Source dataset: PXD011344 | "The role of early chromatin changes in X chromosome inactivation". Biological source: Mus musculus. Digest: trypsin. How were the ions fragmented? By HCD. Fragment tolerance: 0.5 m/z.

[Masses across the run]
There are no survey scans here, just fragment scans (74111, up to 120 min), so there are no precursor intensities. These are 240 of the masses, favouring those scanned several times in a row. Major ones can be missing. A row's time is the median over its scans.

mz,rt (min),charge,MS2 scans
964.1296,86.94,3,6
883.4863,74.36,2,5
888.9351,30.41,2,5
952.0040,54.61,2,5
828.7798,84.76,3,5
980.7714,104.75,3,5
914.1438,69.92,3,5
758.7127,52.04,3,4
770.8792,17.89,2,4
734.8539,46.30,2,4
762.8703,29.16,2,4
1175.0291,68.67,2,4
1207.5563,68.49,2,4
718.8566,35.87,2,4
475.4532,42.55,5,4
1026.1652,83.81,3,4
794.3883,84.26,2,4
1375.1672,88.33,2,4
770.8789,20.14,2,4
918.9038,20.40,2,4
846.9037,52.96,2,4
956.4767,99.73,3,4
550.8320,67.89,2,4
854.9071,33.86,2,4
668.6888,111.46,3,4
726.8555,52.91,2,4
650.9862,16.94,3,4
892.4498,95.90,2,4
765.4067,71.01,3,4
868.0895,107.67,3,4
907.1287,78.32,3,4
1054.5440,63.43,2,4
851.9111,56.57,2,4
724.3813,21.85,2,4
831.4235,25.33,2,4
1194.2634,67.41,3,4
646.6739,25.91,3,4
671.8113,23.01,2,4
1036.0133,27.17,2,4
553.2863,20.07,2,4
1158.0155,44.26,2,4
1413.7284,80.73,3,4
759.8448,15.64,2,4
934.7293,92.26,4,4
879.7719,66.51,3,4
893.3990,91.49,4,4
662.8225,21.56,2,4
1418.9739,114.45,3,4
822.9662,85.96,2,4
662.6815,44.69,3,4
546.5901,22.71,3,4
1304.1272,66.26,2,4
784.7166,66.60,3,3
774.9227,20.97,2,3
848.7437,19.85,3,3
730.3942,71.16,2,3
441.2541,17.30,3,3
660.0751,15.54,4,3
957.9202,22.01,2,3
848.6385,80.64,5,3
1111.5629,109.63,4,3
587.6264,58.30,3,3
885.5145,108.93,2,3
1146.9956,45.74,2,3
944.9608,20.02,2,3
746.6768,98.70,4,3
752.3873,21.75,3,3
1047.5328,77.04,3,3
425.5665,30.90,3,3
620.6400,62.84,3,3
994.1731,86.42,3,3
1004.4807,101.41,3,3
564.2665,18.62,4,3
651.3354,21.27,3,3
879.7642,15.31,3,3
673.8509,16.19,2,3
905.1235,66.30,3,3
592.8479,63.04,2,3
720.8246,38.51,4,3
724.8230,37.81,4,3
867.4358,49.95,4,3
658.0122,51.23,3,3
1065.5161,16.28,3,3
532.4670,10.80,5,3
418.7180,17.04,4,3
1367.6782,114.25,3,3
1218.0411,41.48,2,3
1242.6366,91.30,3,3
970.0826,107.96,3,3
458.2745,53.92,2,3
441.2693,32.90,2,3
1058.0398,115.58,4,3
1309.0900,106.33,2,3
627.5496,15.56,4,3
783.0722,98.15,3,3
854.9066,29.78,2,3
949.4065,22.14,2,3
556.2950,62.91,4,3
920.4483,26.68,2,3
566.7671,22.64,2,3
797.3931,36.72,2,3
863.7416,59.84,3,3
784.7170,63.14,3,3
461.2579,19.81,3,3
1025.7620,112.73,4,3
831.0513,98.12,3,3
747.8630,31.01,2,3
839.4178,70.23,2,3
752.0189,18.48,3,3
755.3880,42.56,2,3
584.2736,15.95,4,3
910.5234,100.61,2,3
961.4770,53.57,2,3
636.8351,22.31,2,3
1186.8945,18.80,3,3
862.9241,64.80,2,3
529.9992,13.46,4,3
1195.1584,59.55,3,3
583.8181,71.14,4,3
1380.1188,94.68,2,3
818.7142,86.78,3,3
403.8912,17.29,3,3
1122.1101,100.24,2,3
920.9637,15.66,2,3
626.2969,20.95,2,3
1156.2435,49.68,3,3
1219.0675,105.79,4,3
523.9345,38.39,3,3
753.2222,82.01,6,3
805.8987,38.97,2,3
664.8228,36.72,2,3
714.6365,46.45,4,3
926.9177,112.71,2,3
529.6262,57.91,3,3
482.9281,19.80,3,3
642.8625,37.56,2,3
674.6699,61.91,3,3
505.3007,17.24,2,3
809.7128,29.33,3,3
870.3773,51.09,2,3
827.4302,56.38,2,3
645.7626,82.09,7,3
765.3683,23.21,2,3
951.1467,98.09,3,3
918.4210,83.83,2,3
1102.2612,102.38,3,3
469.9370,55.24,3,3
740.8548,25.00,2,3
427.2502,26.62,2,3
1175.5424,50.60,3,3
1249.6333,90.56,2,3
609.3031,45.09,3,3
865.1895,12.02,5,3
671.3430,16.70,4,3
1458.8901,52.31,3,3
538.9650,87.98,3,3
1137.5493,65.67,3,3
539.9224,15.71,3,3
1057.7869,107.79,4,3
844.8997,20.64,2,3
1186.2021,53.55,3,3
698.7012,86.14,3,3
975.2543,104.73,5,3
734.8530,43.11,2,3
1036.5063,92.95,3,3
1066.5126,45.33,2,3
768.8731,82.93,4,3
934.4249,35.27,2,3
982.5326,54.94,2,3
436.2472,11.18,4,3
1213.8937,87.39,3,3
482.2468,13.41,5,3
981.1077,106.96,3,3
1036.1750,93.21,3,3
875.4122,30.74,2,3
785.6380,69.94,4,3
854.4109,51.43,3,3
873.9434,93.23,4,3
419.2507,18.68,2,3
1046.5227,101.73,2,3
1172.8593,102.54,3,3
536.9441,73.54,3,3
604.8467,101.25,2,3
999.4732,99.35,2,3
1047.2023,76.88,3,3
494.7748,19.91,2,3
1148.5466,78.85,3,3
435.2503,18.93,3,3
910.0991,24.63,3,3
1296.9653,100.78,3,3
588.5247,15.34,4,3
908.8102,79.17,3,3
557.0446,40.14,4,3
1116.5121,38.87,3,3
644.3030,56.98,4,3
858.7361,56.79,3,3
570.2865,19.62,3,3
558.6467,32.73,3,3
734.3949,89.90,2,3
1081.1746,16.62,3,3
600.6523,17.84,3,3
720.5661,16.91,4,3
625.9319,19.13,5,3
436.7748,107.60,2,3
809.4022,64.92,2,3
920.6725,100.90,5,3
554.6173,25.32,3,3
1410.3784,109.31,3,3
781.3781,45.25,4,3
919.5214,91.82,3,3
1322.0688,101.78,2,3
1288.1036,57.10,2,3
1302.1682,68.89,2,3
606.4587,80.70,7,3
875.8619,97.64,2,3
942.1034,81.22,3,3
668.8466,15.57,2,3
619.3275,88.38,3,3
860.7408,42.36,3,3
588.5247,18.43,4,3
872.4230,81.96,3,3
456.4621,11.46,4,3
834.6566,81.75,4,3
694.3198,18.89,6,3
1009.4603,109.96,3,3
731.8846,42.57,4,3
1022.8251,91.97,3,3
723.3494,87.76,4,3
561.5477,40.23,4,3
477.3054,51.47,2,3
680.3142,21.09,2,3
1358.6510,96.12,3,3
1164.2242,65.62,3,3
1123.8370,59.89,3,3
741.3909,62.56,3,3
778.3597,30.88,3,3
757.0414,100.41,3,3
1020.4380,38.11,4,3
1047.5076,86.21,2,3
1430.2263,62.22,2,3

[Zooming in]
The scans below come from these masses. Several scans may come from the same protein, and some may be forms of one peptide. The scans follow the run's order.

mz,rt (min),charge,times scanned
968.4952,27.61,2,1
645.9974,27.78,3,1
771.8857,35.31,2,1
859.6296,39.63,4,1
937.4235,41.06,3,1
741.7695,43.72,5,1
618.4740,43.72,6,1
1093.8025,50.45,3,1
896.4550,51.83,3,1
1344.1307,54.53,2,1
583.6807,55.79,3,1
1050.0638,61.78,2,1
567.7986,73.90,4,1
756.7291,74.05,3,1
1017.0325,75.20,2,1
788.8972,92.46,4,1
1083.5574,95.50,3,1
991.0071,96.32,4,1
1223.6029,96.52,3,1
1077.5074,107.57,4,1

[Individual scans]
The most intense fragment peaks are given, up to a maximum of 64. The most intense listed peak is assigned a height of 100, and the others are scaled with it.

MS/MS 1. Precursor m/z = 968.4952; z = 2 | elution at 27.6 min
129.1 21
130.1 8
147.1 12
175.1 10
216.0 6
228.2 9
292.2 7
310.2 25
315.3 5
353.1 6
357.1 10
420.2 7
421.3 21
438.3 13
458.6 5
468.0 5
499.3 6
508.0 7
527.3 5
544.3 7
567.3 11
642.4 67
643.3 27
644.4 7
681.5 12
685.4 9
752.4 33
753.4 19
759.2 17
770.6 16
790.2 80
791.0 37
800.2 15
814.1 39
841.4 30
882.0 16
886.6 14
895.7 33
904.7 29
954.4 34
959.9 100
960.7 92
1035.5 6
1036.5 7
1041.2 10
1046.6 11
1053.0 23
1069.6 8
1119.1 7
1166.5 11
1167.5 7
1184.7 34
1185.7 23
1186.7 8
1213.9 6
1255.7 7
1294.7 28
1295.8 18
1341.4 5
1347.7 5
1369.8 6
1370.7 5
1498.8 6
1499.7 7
Peptide matches:
- AREGLDKLVSDANEQYK | 0.99
Protein: Microtubule-actin cross-linking factor 1, isoforms 1/2/3/4 (Macf1, Q9QXZ0)
Fragment ions:
  129.1 y1-H2O
  147.1 y1
  228.2 b2
  292.2 y2-H2O
  310.2 y2
  357.1 b3
  420.2 y3-H2O
  421.3 y3-NH3
  438.3 y3
  499.3 a5
  527.3 b5
  567.3 y4
  642.4 b6
  643.3 b6 isotope
  681.5 y5
  685.4 b13^2
  752.4 y6
  770.6 b7
  790.2 y14^2
  814.1 b15^2
  895.7 b16^2
  954.4 y8
  959.9 precursor-H2O^2
  1035.5 y9-H2O
  1036.5 y9-NH3
  1069.6 b10
  1166.5 y10
  1167.5 y10 isotope
  1184.7 b11
  1185.7 b11 isotope
  1255.7 b12
  1294.7 y11
  1295.8 y11 isotope
  1369.8 b13
  1370.7 b13 isotope
  1498.8 b14
  1499.7 b14 isotope

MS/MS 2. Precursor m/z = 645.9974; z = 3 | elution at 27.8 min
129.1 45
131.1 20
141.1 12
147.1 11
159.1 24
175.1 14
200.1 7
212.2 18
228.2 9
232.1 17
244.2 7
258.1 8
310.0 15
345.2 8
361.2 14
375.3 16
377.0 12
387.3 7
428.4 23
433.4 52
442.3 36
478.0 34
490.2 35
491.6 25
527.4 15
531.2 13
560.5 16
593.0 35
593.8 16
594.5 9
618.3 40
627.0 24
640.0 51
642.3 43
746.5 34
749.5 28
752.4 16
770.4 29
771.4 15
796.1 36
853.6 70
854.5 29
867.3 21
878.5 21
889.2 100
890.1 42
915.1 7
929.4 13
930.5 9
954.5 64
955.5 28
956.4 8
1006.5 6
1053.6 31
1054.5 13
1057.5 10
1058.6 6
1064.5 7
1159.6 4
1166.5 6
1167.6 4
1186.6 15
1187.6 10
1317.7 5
Same neutral mass as scan 1, at another charge and at about the same time. Recurring here: scan 1's b2, b6, b7, y1, y8 and y10.
Peptide matches:
- AREGLDKLVSDANEQYK | 0.99
Protein: Microtubule-actin cross-linking factor 1, isoforms 1/2/3/4 (Macf1, Q9QXZ0)
Fragment ions:
  129.1 y1-H2O
  147.1 y1
  200.1 a2
  228.2 b2
  377.0 y6^2 or b7-H2O^2
  433.4 b8-H2O^2
  442.3 b8^2
  478.0 y8^2
  491.6 b9^2
  527.4 b5 or y9^2
  593.0 b11^2
  640.0 precursor-H2O^3
  642.3 b6
  752.4 y6 or b7-H2O
  770.4 b7
  771.4 b7 isotope
  867.3 y7
  954.5 y8
  955.5 y8 isotope
  1053.6 y9
  1054.5 y9 isotope
  1166.5 y10

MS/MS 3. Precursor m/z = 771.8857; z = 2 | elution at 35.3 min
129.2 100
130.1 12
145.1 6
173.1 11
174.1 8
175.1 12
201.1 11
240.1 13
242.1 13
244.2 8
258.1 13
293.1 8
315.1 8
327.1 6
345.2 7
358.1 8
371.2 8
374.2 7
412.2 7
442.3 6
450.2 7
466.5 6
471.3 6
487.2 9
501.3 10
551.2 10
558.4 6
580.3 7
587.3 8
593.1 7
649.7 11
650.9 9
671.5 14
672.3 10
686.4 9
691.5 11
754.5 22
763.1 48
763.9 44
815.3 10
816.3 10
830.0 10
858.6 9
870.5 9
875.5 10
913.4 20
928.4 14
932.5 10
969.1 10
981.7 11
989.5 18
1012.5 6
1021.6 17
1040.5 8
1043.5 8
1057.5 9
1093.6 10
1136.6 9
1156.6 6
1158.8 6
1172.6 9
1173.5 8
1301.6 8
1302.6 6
Peptide matches:
- QLEERQAENAAQR | 0.45
Protein: Protein Atg16l2 (Atg16l2, Q6KAU8), if the peptide is right
Fragment ions:
  175.1 y1
  242.1 b2
  371.2 b3
  374.2 y3
  763.1 precursor-H2O^2
  763.9 precursor-NH3^2
  870.5 y8-NH3
  1043.5 y9
  1172.6 y10
  1173.5 y10 isotope
  1301.6 y11
  1302.6 y11 isotope

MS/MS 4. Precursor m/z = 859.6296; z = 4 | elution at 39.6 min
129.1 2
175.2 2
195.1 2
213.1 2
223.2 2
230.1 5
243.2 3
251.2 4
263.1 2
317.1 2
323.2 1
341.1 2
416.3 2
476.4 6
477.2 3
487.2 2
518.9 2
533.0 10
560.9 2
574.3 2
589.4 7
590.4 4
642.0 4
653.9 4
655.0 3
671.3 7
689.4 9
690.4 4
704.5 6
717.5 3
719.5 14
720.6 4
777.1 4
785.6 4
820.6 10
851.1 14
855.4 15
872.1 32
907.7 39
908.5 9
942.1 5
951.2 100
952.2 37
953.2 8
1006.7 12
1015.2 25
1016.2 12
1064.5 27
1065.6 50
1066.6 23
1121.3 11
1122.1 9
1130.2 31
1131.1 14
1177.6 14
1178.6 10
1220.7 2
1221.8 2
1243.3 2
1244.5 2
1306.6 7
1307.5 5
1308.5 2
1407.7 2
Peptide matches:
- RGSDASDFDLLETQSACSDTSESSAAGGQGSSRR | 0.99
Protein: Microtubule-actin cross-linking factor 1, isoforms 1/2/3/4 (Macf1, Q9QXZ0)
Fragment ions:
  129.1 a1
  175.2 y1
  416.3 b4
  476.4 b9^2
  533.0 b10^2
  560.9 y12^2
  574.3 b6
  589.4 b11^2
  653.9 b12^2
  689.4 b7
  704.5 b13^2
  719.5 y15^2
  777.1 y16^2
  820.6 y17^2
  855.4 precursor-H2O^4
  872.1 y18^2
  907.7 y19^2
  942.1 y20-H2O^2
  951.2 y20^2 or b9
  1015.2 y21^2
  1064.5 b10
  1065.6 y22^2
  1121.3 y23-H2O^2
  1130.2 y23^2
  1177.6 b11
  1178.6 b11 isotope
  1306.6 b12
  1307.5 b12 isotope
  1407.7 b13

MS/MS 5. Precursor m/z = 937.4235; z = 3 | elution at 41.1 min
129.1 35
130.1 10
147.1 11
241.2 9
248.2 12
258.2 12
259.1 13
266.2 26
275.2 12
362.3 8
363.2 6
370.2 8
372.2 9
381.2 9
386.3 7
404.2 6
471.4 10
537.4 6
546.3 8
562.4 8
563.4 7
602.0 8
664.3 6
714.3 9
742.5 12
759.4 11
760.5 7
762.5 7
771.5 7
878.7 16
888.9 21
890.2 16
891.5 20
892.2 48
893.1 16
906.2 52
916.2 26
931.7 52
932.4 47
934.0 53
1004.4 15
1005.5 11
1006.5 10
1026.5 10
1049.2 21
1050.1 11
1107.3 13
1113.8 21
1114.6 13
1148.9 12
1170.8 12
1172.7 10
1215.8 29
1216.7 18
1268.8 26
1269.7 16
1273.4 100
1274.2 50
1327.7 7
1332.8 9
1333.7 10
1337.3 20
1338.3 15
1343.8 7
Peptide matches:
- HKDSMDELFSHRGEIFSTCGEEQK | 0.90
Protein: Microtubule-actin cross-linking factor 1, isoforms 1/2/3/4 (Macf1, Q9QXZ0)
Fragment ions:
  129.1 y1-H2O
  147.1 y1
  248.2 b2-H2O
  258.2 y2-NH3
  266.2 b2
  275.2 y2
  381.2 b3
  386.3 y3-H2O
  404.2 y3
  714.3 b6
  742.5 b12^2 or y13^2
  888.9 b23^3
  892.2 b15^2
  931.7 precursor-H2O^3
  1049.2 y18^2
  1215.8 y21^2
  1268.8 b22^2
  1273.4 y22^2
  1332.8 b23^2
  1337.3 y23^2

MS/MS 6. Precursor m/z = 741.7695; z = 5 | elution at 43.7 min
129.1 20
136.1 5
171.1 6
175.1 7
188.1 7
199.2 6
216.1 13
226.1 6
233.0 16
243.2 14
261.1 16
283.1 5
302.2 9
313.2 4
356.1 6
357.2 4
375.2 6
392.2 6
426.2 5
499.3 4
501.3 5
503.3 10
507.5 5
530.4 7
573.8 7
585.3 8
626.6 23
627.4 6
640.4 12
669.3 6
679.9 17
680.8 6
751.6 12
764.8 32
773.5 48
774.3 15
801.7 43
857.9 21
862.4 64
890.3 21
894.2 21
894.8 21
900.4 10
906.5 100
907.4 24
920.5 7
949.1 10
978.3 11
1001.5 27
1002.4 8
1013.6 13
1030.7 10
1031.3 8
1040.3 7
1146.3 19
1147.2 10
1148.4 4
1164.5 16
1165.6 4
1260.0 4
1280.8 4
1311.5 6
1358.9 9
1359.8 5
Peptide matches:
- MENQLSASKPTGGLPETAREQLDTHMELHSQLR | 0.99
Protein: Microtubule-actin cross-linking factor 1, isoforms 1/2/3/4 (Macf1, Q9QXZ0)
Fragment ions:
  175.1 y1
  233.0 a2
  261.1 b2
  375.2 b3
  503.3 y4 or b4
  507.5 y8^2
  626.6 y10^2
  640.4 y5
  764.8 y19^3
  862.4 b17-H2O^2
  906.5 y24^3
  949.1 y25^3
  1013.6 y8
  1030.7 y28^3
  1146.3 y19^2
  1260.0 y22^2
  1358.9 y24^2

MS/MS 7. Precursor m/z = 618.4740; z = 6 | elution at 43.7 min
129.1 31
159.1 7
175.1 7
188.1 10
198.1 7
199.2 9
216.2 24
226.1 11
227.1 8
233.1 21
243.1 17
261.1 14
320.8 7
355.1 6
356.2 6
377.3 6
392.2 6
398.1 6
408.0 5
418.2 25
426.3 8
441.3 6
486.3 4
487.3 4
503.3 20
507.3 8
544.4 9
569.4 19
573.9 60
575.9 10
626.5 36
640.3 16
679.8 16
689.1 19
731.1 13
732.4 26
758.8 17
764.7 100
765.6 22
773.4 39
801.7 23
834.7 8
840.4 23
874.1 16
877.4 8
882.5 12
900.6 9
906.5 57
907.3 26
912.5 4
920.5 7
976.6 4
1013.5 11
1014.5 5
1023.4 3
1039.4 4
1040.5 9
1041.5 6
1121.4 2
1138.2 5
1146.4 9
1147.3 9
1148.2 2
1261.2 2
Peptide matches:
- MENQLSASKPTGGLPETAREQLDTHMELHSQLR at M+1 | 0.55
- MENQ[Deamidated]LSASKPTGGLPETAREQLDTHMELHSQLR | 0.15
- MEN[Deamidated]QLSASKPTGGLPETAREQLDTHMELHSQLR | 0.10
- MENQLSASKPTGGLPETAREQ[Deamidated]LDTHMELHSQLR | 0.05
Protein: Microtubule-actin cross-linking factor 1, isoforms 1/2/3/4 (Macf1, Q9QXZ0)
Fragment ions, assuming the first:
  175.1 y1
  188.1 b3^2
  233.1 a2
  243.1 b2-H2O
  261.1 b2
  320.8 y5^2
  377.3 y6^2
  503.3 y4
  507.3 y8^2
  575.9 y9^2
  626.5 y10^2
  640.3 y5
  689.1 y17^3
  732.4 y18^3
  764.7 y19^3
  840.4 y22^3
  874.1 y23^3
  882.5 y7
  906.5 y24^3
  1013.5 y8
  1014.5 y8 isotope
  1040.5 b20-H2O^2
  1146.4 y19^2

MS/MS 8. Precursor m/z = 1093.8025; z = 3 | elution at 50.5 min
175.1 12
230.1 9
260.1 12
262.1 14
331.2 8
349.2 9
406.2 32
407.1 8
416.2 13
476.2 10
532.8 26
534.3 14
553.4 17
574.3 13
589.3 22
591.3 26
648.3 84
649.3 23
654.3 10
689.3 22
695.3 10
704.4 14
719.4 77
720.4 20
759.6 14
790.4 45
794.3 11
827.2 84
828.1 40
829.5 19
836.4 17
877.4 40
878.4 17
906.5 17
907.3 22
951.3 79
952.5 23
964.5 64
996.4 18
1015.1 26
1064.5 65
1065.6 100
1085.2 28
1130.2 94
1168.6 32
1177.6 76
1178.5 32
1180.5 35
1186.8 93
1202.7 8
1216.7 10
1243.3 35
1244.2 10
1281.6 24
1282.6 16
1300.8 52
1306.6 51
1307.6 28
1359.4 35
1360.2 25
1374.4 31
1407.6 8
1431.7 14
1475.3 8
Against scan 4, this peptide measures about 156.10 Da lighter. The peaks in common include scan 4's b10, b10^2, b11, b11^2, b12, b13, b13^2 and y1. Moved by the same mass, divided by the ion's charge: that scan's y18^2 to 794.3 (y17^2 here), y19^2 to 829.5 (y18^2 here).
Peptide matches:
- RGSDASDFDLLETQSACSDTSESSAAGGQGSSR | 0.99
Protein: Microtubule-actin cross-linking factor 1, isoforms 1/2/3/4 (Macf1, Q9QXZ0)
Fragment ions:
  175.1 y1
  262.1 y2
  331.2 y3-H2O
  349.2 y3
  406.2 y4
  407.1 y4 isotope
  416.2 b4
  476.2 b9^2
  532.8 b10^2
  534.3 y5
  574.3 b6
  589.3 b11^2
  591.3 y6
  648.3 y7
  649.3 y7 isotope
  689.3 b7
  704.4 b13^2
  719.4 y8
  720.4 y8 isotope
  790.4 y9
  794.3 y17^2
  829.5 y18^2
  836.4 b8
  877.4 y10
  878.4 y10 isotope
  951.3 b9
  964.5 y11
  1064.5 b10
  1085.2 b21-H2O^2
  1177.6 b11
  1178.5 b11 isotope
  1180.5 y13
  1281.6 y14
  1282.6 y14 isotope
  1306.6 b12
  1307.6 b12 isotope
  1407.6 b13

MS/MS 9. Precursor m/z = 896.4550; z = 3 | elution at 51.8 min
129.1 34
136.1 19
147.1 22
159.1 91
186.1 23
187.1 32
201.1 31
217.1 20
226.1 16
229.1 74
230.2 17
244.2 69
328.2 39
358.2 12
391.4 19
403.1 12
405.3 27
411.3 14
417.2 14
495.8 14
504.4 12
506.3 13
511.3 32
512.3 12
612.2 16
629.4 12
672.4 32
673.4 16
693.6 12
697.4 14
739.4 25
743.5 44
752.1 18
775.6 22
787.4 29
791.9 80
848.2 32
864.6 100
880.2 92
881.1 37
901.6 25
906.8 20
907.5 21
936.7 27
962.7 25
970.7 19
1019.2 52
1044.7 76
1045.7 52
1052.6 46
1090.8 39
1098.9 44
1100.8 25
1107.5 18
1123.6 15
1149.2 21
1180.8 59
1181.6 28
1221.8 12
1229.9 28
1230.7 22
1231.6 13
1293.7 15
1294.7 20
Peptide matches:
- VEVYQQQIEMEKLNHQGELMLK | 0.90
Protein: Microtubule-actin cross-linking factor 1, isoforms 1/2/3/4 (Macf1, Q9QXZ0)
Fragment ions:
  129.1 y1-H2O
  136.1 imm. Y
  147.1 y1
  201.1 a2
  229.1 b2
  328.2 b3
  391.4 y3
  504.4 y4
  906.8 y15^2
  1019.2 b17-H2O^2
  1098.9 y18^2
  1149.2 b19^2
  1180.8 y19^2
  1229.9 y20^2
  1293.7 y11-NH3
  1294.7 y21^2

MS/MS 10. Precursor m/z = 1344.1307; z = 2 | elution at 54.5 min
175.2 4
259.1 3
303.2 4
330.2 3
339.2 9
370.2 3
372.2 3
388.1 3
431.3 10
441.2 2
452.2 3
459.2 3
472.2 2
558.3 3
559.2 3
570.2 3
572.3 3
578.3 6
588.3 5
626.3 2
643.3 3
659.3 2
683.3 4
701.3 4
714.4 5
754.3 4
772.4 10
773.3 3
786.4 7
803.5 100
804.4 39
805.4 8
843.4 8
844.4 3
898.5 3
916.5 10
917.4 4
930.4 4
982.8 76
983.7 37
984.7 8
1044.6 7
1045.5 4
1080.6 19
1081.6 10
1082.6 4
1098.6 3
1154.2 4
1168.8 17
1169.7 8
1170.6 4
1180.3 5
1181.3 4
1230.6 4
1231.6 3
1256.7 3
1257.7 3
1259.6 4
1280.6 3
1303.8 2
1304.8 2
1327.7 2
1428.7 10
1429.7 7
Peptide matches:
- EAEEELAASGGQSPTGEQIPQFQQR | 0.99
Protein: Microtubule-actin cross-linking factor 1, isoforms 1/2/3/4 (Macf1, Q9QXZ0)
Fragment ions:
  175.2 y1
  303.2 y2
  330.2 b3
  431.3 y3
  441.2 b4-H2O
  459.2 b4
  570.2 b5-H2O
  578.3 y4
  588.3 b5
  683.3 b6-H2O
  701.3 b6
  754.3 b7-H2O
  772.4 b7
  773.3 b7 isotope
  786.4 y6-NH3
  803.5 y6
  804.4 y6 isotope
  843.4 b8
  844.4 b8 isotope
  898.5 y7-H2O
  916.5 y7
  917.4 y7 isotope
  930.4 b9
  1230.6 y10
  1259.6 b13
  1428.7 y12

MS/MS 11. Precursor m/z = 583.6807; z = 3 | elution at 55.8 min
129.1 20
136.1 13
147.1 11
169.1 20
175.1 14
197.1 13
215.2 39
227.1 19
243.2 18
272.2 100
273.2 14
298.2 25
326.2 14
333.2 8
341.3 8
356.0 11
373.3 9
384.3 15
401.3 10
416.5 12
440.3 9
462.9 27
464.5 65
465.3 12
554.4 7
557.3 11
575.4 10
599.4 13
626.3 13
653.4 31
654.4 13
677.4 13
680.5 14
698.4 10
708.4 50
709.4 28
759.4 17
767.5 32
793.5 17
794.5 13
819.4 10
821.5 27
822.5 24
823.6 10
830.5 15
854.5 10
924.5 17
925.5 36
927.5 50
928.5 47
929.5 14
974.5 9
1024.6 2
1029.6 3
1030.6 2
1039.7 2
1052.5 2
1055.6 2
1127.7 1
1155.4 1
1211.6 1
Peptide matches:
- LRMPPLIPAEVDKIR at M+1 | 0.99
Protein: Microtubule-actin cross-linking factor 1, isoforms 1/2/3/4 (Macf1, Q9QXZ0)
Fragment ions:
  175.1 y1
  298.2 b5^2
  373.3 a3
  384.3 b3-NH3
  401.3 b3
  464.5 y8^2
  626.3 y11^2
  708.4 b6
  709.4 b6 isotope
  759.4 y6
  821.5 b7
  830.5 y7
  927.5 y8

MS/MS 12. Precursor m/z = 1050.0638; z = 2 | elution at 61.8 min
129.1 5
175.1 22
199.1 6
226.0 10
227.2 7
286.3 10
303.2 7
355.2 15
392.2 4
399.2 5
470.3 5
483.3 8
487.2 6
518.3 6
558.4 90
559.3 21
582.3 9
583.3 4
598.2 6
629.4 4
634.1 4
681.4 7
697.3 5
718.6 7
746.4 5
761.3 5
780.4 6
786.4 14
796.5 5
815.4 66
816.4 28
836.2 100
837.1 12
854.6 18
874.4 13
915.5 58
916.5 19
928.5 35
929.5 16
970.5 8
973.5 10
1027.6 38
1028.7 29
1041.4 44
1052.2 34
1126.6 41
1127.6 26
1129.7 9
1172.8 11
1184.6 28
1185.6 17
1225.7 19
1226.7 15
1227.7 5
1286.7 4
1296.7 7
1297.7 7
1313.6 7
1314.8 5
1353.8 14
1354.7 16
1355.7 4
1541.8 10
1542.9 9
Peptide matches:
- LISDTVGQRVDEIDAAIQR | 0.99
Protein: Microtubule-actin cross-linking factor 1, isoforms 1/2/3/4 (Macf1, Q9QXZ0)
Fragment ions:
  175.1 y1
  199.1 a2
  227.2 b2
  286.3 a3
  303.2 y2
  399.2 y3-NH3
  470.3 y4-NH3
  487.2 y4
  558.4 y5
  559.3 y5 isotope
  629.4 b6
  786.4 y7
  796.5 b8-H2O
  836.2 y15^2
  915.5 y8
  916.5 y8 isotope
  970.5 b9
  1041.4 precursor-H2O^2
  1129.7 y10
  1184.6 b11
  1185.6 b11 isotope
  1296.7 b12-NH3
  1297.7 b12-NH3 isotope
  1313.6 b12
  1314.8 b12 isotope
  1541.8 b14
  1542.9 b14 isotope

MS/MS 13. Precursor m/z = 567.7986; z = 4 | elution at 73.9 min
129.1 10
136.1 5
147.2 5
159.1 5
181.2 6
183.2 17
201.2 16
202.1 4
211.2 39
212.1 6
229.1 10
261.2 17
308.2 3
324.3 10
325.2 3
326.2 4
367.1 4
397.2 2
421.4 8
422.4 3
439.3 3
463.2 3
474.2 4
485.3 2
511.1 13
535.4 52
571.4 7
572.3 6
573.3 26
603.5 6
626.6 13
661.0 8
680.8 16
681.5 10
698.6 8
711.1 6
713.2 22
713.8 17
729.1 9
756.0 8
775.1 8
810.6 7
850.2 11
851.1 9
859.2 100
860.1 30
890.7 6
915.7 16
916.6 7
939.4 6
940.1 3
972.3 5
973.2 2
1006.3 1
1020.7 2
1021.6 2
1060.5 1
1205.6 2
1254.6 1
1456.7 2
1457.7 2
Peptide matches:
- MPPLIPAEVDKIRECISDNK | 0.99
Protein: Microtubule-actin cross-linking factor 1, isoforms 1/2/3/4 (Macf1, Q9QXZ0)
Fragment ions:
  129.1 y1-H2O
  147.2 y1
  201.2 a2
  211.2 b2-H2O or b4-H2O^2
  229.1 b2
  261.2 y2
  308.2 b3-H2O
  326.2 b3
  421.4 b4-H2O
  422.4 b4-H2O isotope
  439.3 b4
  463.2 y4
  511.1 y13-H2O^3
  573.3 y15^3
  603.5 y10^2
  661.0 y11^2
  680.8 y18^3
  713.2 y19^3
  775.1 y13^2
  810.6 y14^2
  850.2 y15-H2O^2
  859.2 y15^2
  915.7 y16^2
  972.3 y17^2
  1205.6 y10

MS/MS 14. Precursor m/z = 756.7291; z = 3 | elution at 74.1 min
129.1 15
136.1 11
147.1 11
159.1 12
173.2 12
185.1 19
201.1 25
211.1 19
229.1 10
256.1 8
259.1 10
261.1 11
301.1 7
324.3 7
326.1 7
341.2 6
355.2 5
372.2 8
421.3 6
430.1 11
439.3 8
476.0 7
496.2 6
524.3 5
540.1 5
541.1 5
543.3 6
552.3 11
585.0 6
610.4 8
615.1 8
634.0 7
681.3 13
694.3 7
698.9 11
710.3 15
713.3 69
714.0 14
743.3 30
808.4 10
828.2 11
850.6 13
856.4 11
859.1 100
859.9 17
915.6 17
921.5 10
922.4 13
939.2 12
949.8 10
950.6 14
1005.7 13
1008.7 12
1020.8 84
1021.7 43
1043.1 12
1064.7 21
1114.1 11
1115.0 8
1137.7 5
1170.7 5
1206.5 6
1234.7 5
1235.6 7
The same neutral mass as scan 13, in a different charge state and at about the same time. Shared peaks include scan 13's b2, b3, b4, y1, y2, y15^2, y16^2 and y19^3.
Peptide matches:
- MPPLIPAEVDKIRECISDNK | 0.90
Protein: Microtubule-actin cross-linking factor 1, isoforms 1/2/3/4 (Macf1, Q9QXZ0)
Fragment ions:
  129.1 y1-H2O
  147.1 y1
  201.1 a2
  211.1 b2-H2O
  229.1 b2
  261.1 y2
  326.1 b3
  421.3 b4-H2O
  439.3 b4
  552.3 b5
  710.3 y12^2
  713.3 y19^3
  808.4 y7
  859.1 y15^2
  915.6 y16^2
  1020.8 y18^2

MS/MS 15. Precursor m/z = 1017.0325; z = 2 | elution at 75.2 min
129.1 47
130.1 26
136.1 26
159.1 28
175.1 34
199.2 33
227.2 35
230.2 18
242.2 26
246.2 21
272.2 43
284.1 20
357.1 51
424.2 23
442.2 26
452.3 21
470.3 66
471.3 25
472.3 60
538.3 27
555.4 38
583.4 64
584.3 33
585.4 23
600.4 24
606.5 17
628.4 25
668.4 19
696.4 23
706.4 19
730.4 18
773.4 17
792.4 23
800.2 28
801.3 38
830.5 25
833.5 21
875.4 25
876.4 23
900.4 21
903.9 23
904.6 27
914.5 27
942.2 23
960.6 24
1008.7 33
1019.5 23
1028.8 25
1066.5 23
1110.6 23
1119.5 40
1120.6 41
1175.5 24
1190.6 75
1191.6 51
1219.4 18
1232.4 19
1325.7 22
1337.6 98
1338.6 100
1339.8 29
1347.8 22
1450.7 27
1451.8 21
Peptide matches:
- ILGADLIFACGETEKPEVK | 0.99
Protein: Microtubule-actin cross-linking factor 1, isoforms 1/2/3/4 (Macf1, Q9QXZ0)
Fragment ions:
  129.1 y1-H2O
  199.2 a2
  227.2 b2
  246.2 y2
  284.1 b3
  442.2 a5
  452.3 b5-H2O
  470.3 b5
  471.3 b5 isotope
  472.3 y4
  583.4 b6
  600.4 y5
  668.4 a7
  696.4 b7
  830.5 y7
  875.4 y16^2
  903.9 y17^2
  914.5 b9
  960.6 y18^2
  1119.5 y10
  1190.6 y11
  1191.6 y11 isotope
  1337.6 y12
  1338.6 y12 isotope
  1450.7 y13
  1451.8 y13 isotope

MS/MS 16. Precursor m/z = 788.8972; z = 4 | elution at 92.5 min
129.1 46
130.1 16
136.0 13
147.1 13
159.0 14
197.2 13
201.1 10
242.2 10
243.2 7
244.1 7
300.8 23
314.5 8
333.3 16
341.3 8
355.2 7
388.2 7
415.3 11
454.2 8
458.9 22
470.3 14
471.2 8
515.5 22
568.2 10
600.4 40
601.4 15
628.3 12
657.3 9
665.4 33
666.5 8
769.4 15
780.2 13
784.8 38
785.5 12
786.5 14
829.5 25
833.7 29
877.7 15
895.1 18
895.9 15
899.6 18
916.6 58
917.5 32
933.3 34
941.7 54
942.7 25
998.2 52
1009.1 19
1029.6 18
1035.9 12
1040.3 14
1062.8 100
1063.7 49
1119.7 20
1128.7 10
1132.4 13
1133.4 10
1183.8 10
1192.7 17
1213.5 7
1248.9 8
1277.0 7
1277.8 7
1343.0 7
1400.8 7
Peptide matches:
- KLIDWLEDAESHLDSELEISNDPDKIK | 0.99
Protein: Microtubule-actin cross-linking factor 1, isoforms 1/2/3/4 (Macf1, Q9QXZ0)
Fragment ions:
  129.1 y1-H2O
  147.1 y1
  159.0 imm. W
  242.2 b2
  300.8 y5^2
  355.2 b3
  388.2 y3
  415.3 y7^2
  458.9 y8^2
  470.3 b4
  515.5 y9^2
  600.4 y5
  601.4 y5 isotope
  628.3 b16^3 or a5
  769.4 b6
  784.8 precursor-H2O^4
  829.5 y7
  833.7 b14^2
  916.6 y8
  917.5 y8 isotope
  941.7 b16^2
  998.2 b17^2
  1009.1 y26^3
  1029.6 y9
  1062.8 b18^2
  1183.8 y21-H2O^2
  1192.7 y21^2
  1213.5 b10
  1277.0 b22^2
  1400.8 y12

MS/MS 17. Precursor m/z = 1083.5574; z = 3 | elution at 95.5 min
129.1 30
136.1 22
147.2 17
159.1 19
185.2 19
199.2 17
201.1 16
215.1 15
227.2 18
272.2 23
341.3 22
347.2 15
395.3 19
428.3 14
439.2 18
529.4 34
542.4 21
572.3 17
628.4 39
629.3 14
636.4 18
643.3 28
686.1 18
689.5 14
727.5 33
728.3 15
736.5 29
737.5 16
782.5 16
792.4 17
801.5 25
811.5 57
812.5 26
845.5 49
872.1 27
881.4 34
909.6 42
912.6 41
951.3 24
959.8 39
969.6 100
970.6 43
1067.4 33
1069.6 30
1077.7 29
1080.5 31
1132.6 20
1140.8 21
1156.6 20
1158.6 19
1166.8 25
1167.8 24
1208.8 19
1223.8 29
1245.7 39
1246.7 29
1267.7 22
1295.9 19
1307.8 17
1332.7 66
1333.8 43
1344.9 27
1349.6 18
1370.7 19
Peptide matches:
- RAISTPENSISDVTFAAGVSYIGTPATFFTK | 0.99
Protein: Condensin-2 complex subunit D3 (Ncapd3, Q6ZQK0)
Fragment ions:
  129.1 a1 or y1-H2O
  136.1 imm. Y
  147.2 y1
  215.1 b4^2
  341.3 b3
  395.3 y3
  428.3 b4
  529.4 b5
  542.4 y4
  636.4 b12^2
  643.3 y5
  686.1 b13^2
  727.5 a7 or b14-H2O^2
  736.5 b14^2
  811.5 y7
  812.5 y7 isotope
  845.5 b16^2
  872.1 b17-H2O^2
  881.4 b17^2
  909.6 b18^2
  912.6 y8
  969.6 y9
  970.6 y9 isotope
  1069.6 b10
  1077.7 precursor-H2O^3
  1140.8 b22^2
  1156.6 b11
  1245.7 y11
  1246.7 y11 isotope
  1332.7 y12
  1333.8 y12 isotope
  1370.7 b13

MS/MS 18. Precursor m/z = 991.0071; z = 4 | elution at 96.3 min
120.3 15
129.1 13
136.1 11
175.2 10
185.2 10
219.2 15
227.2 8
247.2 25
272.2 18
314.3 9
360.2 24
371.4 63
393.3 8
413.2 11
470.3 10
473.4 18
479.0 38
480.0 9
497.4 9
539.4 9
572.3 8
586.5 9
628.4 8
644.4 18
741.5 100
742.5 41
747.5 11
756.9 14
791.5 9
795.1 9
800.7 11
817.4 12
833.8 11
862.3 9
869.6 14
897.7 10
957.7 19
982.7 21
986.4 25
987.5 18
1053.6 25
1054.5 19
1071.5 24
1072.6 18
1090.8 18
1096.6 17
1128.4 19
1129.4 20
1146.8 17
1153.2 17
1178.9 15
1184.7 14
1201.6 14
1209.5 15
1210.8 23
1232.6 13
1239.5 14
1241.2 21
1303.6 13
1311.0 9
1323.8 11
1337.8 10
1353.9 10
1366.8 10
Peptide matches:
- VFLLIQSILASSAHSDHLPSSQGTTDALDSQPPFQPR | 0.90
Protein: Condensin-2 complex subunit D3 (Ncapd3, Q6ZQK0)
Fragment ions:
  120.3 imm. F
  175.2 y1
  219.2 a2
  247.2 b2
  272.2 y2
  360.2 b3
  371.4 y6^2
  473.4 b4
  479.0 y8^2
  586.5 b5
  628.4 y11^2
  644.4 y5
  741.5 y6
  742.5 y6 isotope
  869.6 y7
  1071.5 y9
  1072.6 y9 isotope
  1184.7 y10
  1201.6 y34^3
  1241.2 y23^2
  1353.9 b26^2

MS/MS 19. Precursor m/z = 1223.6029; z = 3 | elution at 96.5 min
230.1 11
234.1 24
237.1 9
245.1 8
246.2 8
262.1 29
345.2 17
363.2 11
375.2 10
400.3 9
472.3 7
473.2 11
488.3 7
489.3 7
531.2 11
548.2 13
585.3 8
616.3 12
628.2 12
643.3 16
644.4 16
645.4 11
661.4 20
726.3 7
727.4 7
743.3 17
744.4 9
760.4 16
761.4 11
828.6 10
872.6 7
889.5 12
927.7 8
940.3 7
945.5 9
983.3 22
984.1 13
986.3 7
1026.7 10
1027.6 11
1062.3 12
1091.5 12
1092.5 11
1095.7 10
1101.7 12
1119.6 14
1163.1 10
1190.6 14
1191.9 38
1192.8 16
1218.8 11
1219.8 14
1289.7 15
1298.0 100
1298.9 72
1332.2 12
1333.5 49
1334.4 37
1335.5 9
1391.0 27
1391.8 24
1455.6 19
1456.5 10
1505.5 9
Peptide matches:
- NFTQGLVEDAPDGSDASPLVHQAEVAQQEFLEVK | 0.90
Protein: Microtubule-actin cross-linking factor 1, isoforms 1/2/3/4 (Macf1, Q9QXZ0)
Fragment ions:
  234.1 a2
  245.1 b2-NH3 or y4^2
  246.2 y2
  262.1 b2
  345.2 b3-H2O
  363.2 b3
  375.2 y3
  473.2 b4-H2O
  488.3 y4
  531.2 b5-NH3
  548.2 b5
  643.3 b6-H2O
  644.4 b6-NH3 or b12^2
  661.4 b6
  743.3 b7-NH3
  744.4 b7-NH3 isotope
  760.4 b7
  828.6 y14^2
  872.6 b8-NH3
  889.5 b8
  927.7 y26^3
  983.3 y17^2
  1026.7 y18^2
  1062.3 y19^2
  1091.5 y9
  1119.6 y20^2
  1163.1 y21^2
  1190.6 y10
  1191.9 y22^2
  1289.7 b25^2
  1298.0 y24^2
  1333.5 y25^2
  1391.0 y26^2
  1455.6 y27^2

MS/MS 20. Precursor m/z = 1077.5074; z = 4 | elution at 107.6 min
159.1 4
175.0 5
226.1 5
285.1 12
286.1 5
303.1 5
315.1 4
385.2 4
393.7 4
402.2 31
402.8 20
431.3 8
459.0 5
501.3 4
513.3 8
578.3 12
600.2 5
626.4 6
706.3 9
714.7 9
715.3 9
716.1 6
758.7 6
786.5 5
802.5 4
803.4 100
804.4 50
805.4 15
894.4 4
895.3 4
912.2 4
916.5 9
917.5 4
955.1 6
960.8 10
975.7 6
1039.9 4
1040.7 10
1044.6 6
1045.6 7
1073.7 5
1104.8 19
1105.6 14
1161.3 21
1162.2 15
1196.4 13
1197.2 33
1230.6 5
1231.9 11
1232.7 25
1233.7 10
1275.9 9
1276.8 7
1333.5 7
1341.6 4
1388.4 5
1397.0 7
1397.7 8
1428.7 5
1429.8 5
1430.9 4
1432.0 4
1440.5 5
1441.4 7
Against scan 10, the neutral mass is about 1619.75 Da heavier. Shared peaks include scan 10's y1, y2, y3, y4, y6, y7, y10 and y12.
Peptide matches:
- FHSTYEELTGWLREAEEELAASGGQSPTGEQIPQFQQR | 0.99
Protein: Microtubule-actin cross-linking factor 1, isoforms 1/2/3/4 (Macf1, Q9QXZ0)
Fragment ions:
  159.1 imm. W
  175.0 y1
  285.1 b2
  303.1 y2
  402.2 y6^2
  431.3 y3
  459.0 y7^2
  578.3 y4
  706.3 y5
  715.3 y12^2
  786.5 y6-NH3
  803.4 y6
  804.4 y6 isotope
  894.4 b7
  916.5 y7
  917.5 y7 isotope
  960.8 b26^3
  975.7 b16^2
  1044.6 y8
  1104.8 b18^2
  1161.3 b19^2
  1196.4 b20^2
  1230.6 y10
  1231.9 b21^2
  1275.9 b22^2
  1428.7 y12
  1429.8 y12 isotope

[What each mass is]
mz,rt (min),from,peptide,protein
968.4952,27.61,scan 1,AREGLDKLVSDANEQYK,Macf1
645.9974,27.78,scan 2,AREGLDKLVSDANEQYK,Macf1
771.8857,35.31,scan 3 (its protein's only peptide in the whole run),QLEERQAENAAQR (only a guess),"Atg16l2, if the peptide is right (rests on one peptide)"
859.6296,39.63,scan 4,RGSDASDFDLLETQSACSDTSESSAAGGQGSSRR,Macf1
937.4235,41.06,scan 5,HKDSMDELFSHRGEIFSTCGEEQK,Macf1
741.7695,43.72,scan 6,MENQLSASKPTGGLPETAREQLDTHMELHSQLR,Macf1
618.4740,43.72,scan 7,MENQLSASKPTGGLPETAREQLDTHMELHSQLR at M+1 (modification uncertain),Macf1
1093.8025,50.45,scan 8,RGSDASDFDLLETQSACSDTSESSAAGGQGSSR,Macf1
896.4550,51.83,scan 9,VEVYQQQIEMEKLNHQGELMLK,Macf1
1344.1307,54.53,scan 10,EAEEELAASGGQSPTGEQIPQFQQR,Macf1
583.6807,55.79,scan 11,LRMPPLIPAEVDKIR at M+1,Macf1
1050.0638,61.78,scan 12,LISDTVGQRVDEIDAAIQR,Macf1
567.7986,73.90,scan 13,MPPLIPAEVDKIRECISDNK,Macf1
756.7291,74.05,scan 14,MPPLIPAEVDKIRECISDNK,Macf1
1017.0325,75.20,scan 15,ILGADLIFACGETEKPEVK,Macf1
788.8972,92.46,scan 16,KLIDWLEDAESHLDSELEISNDPDKIK,Macf1
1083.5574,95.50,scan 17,RAISTPENSISDVTFAAGVSYIGTPATFFTK,Ncapd3
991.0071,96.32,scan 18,VFLLIQSILASSAHSDHLPSSQGTTDALDSQPPFQPR,Ncapd3
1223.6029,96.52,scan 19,NFTQGLVEDAPDGSDASPLVHQAEVAQQEFLEVK,Macf1
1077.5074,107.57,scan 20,FHSTYEELTGWLREAEEELAASGGQSPTGEQIPQFQQR,Macf1

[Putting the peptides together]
- Scans 1, 2, 4, 5, 6, 7, 8, 9, 10, 11, 12, 13, 14, 15, 16, 19 and 20: 14 peptides of Microtubule-actin cross-linking factor 1, isoforms 1/2/3/4 (Macf1, Q9QXZ0). These scans cover residues 5035-5068, 5526-5563, 5596-5631, 5683-5706, 5870-5891, 6022-6040, 6117-6138, 6307-6339, 6518-6544 and 7294-7327 of its 7354 residues.
- Scans 17 and 18: 2 peptides of Condensin-2 complex subunit D3 (Ncapd3, Q6ZQK0). These scans cover residues 870-906 and 1420-1450 of its 1506 residues.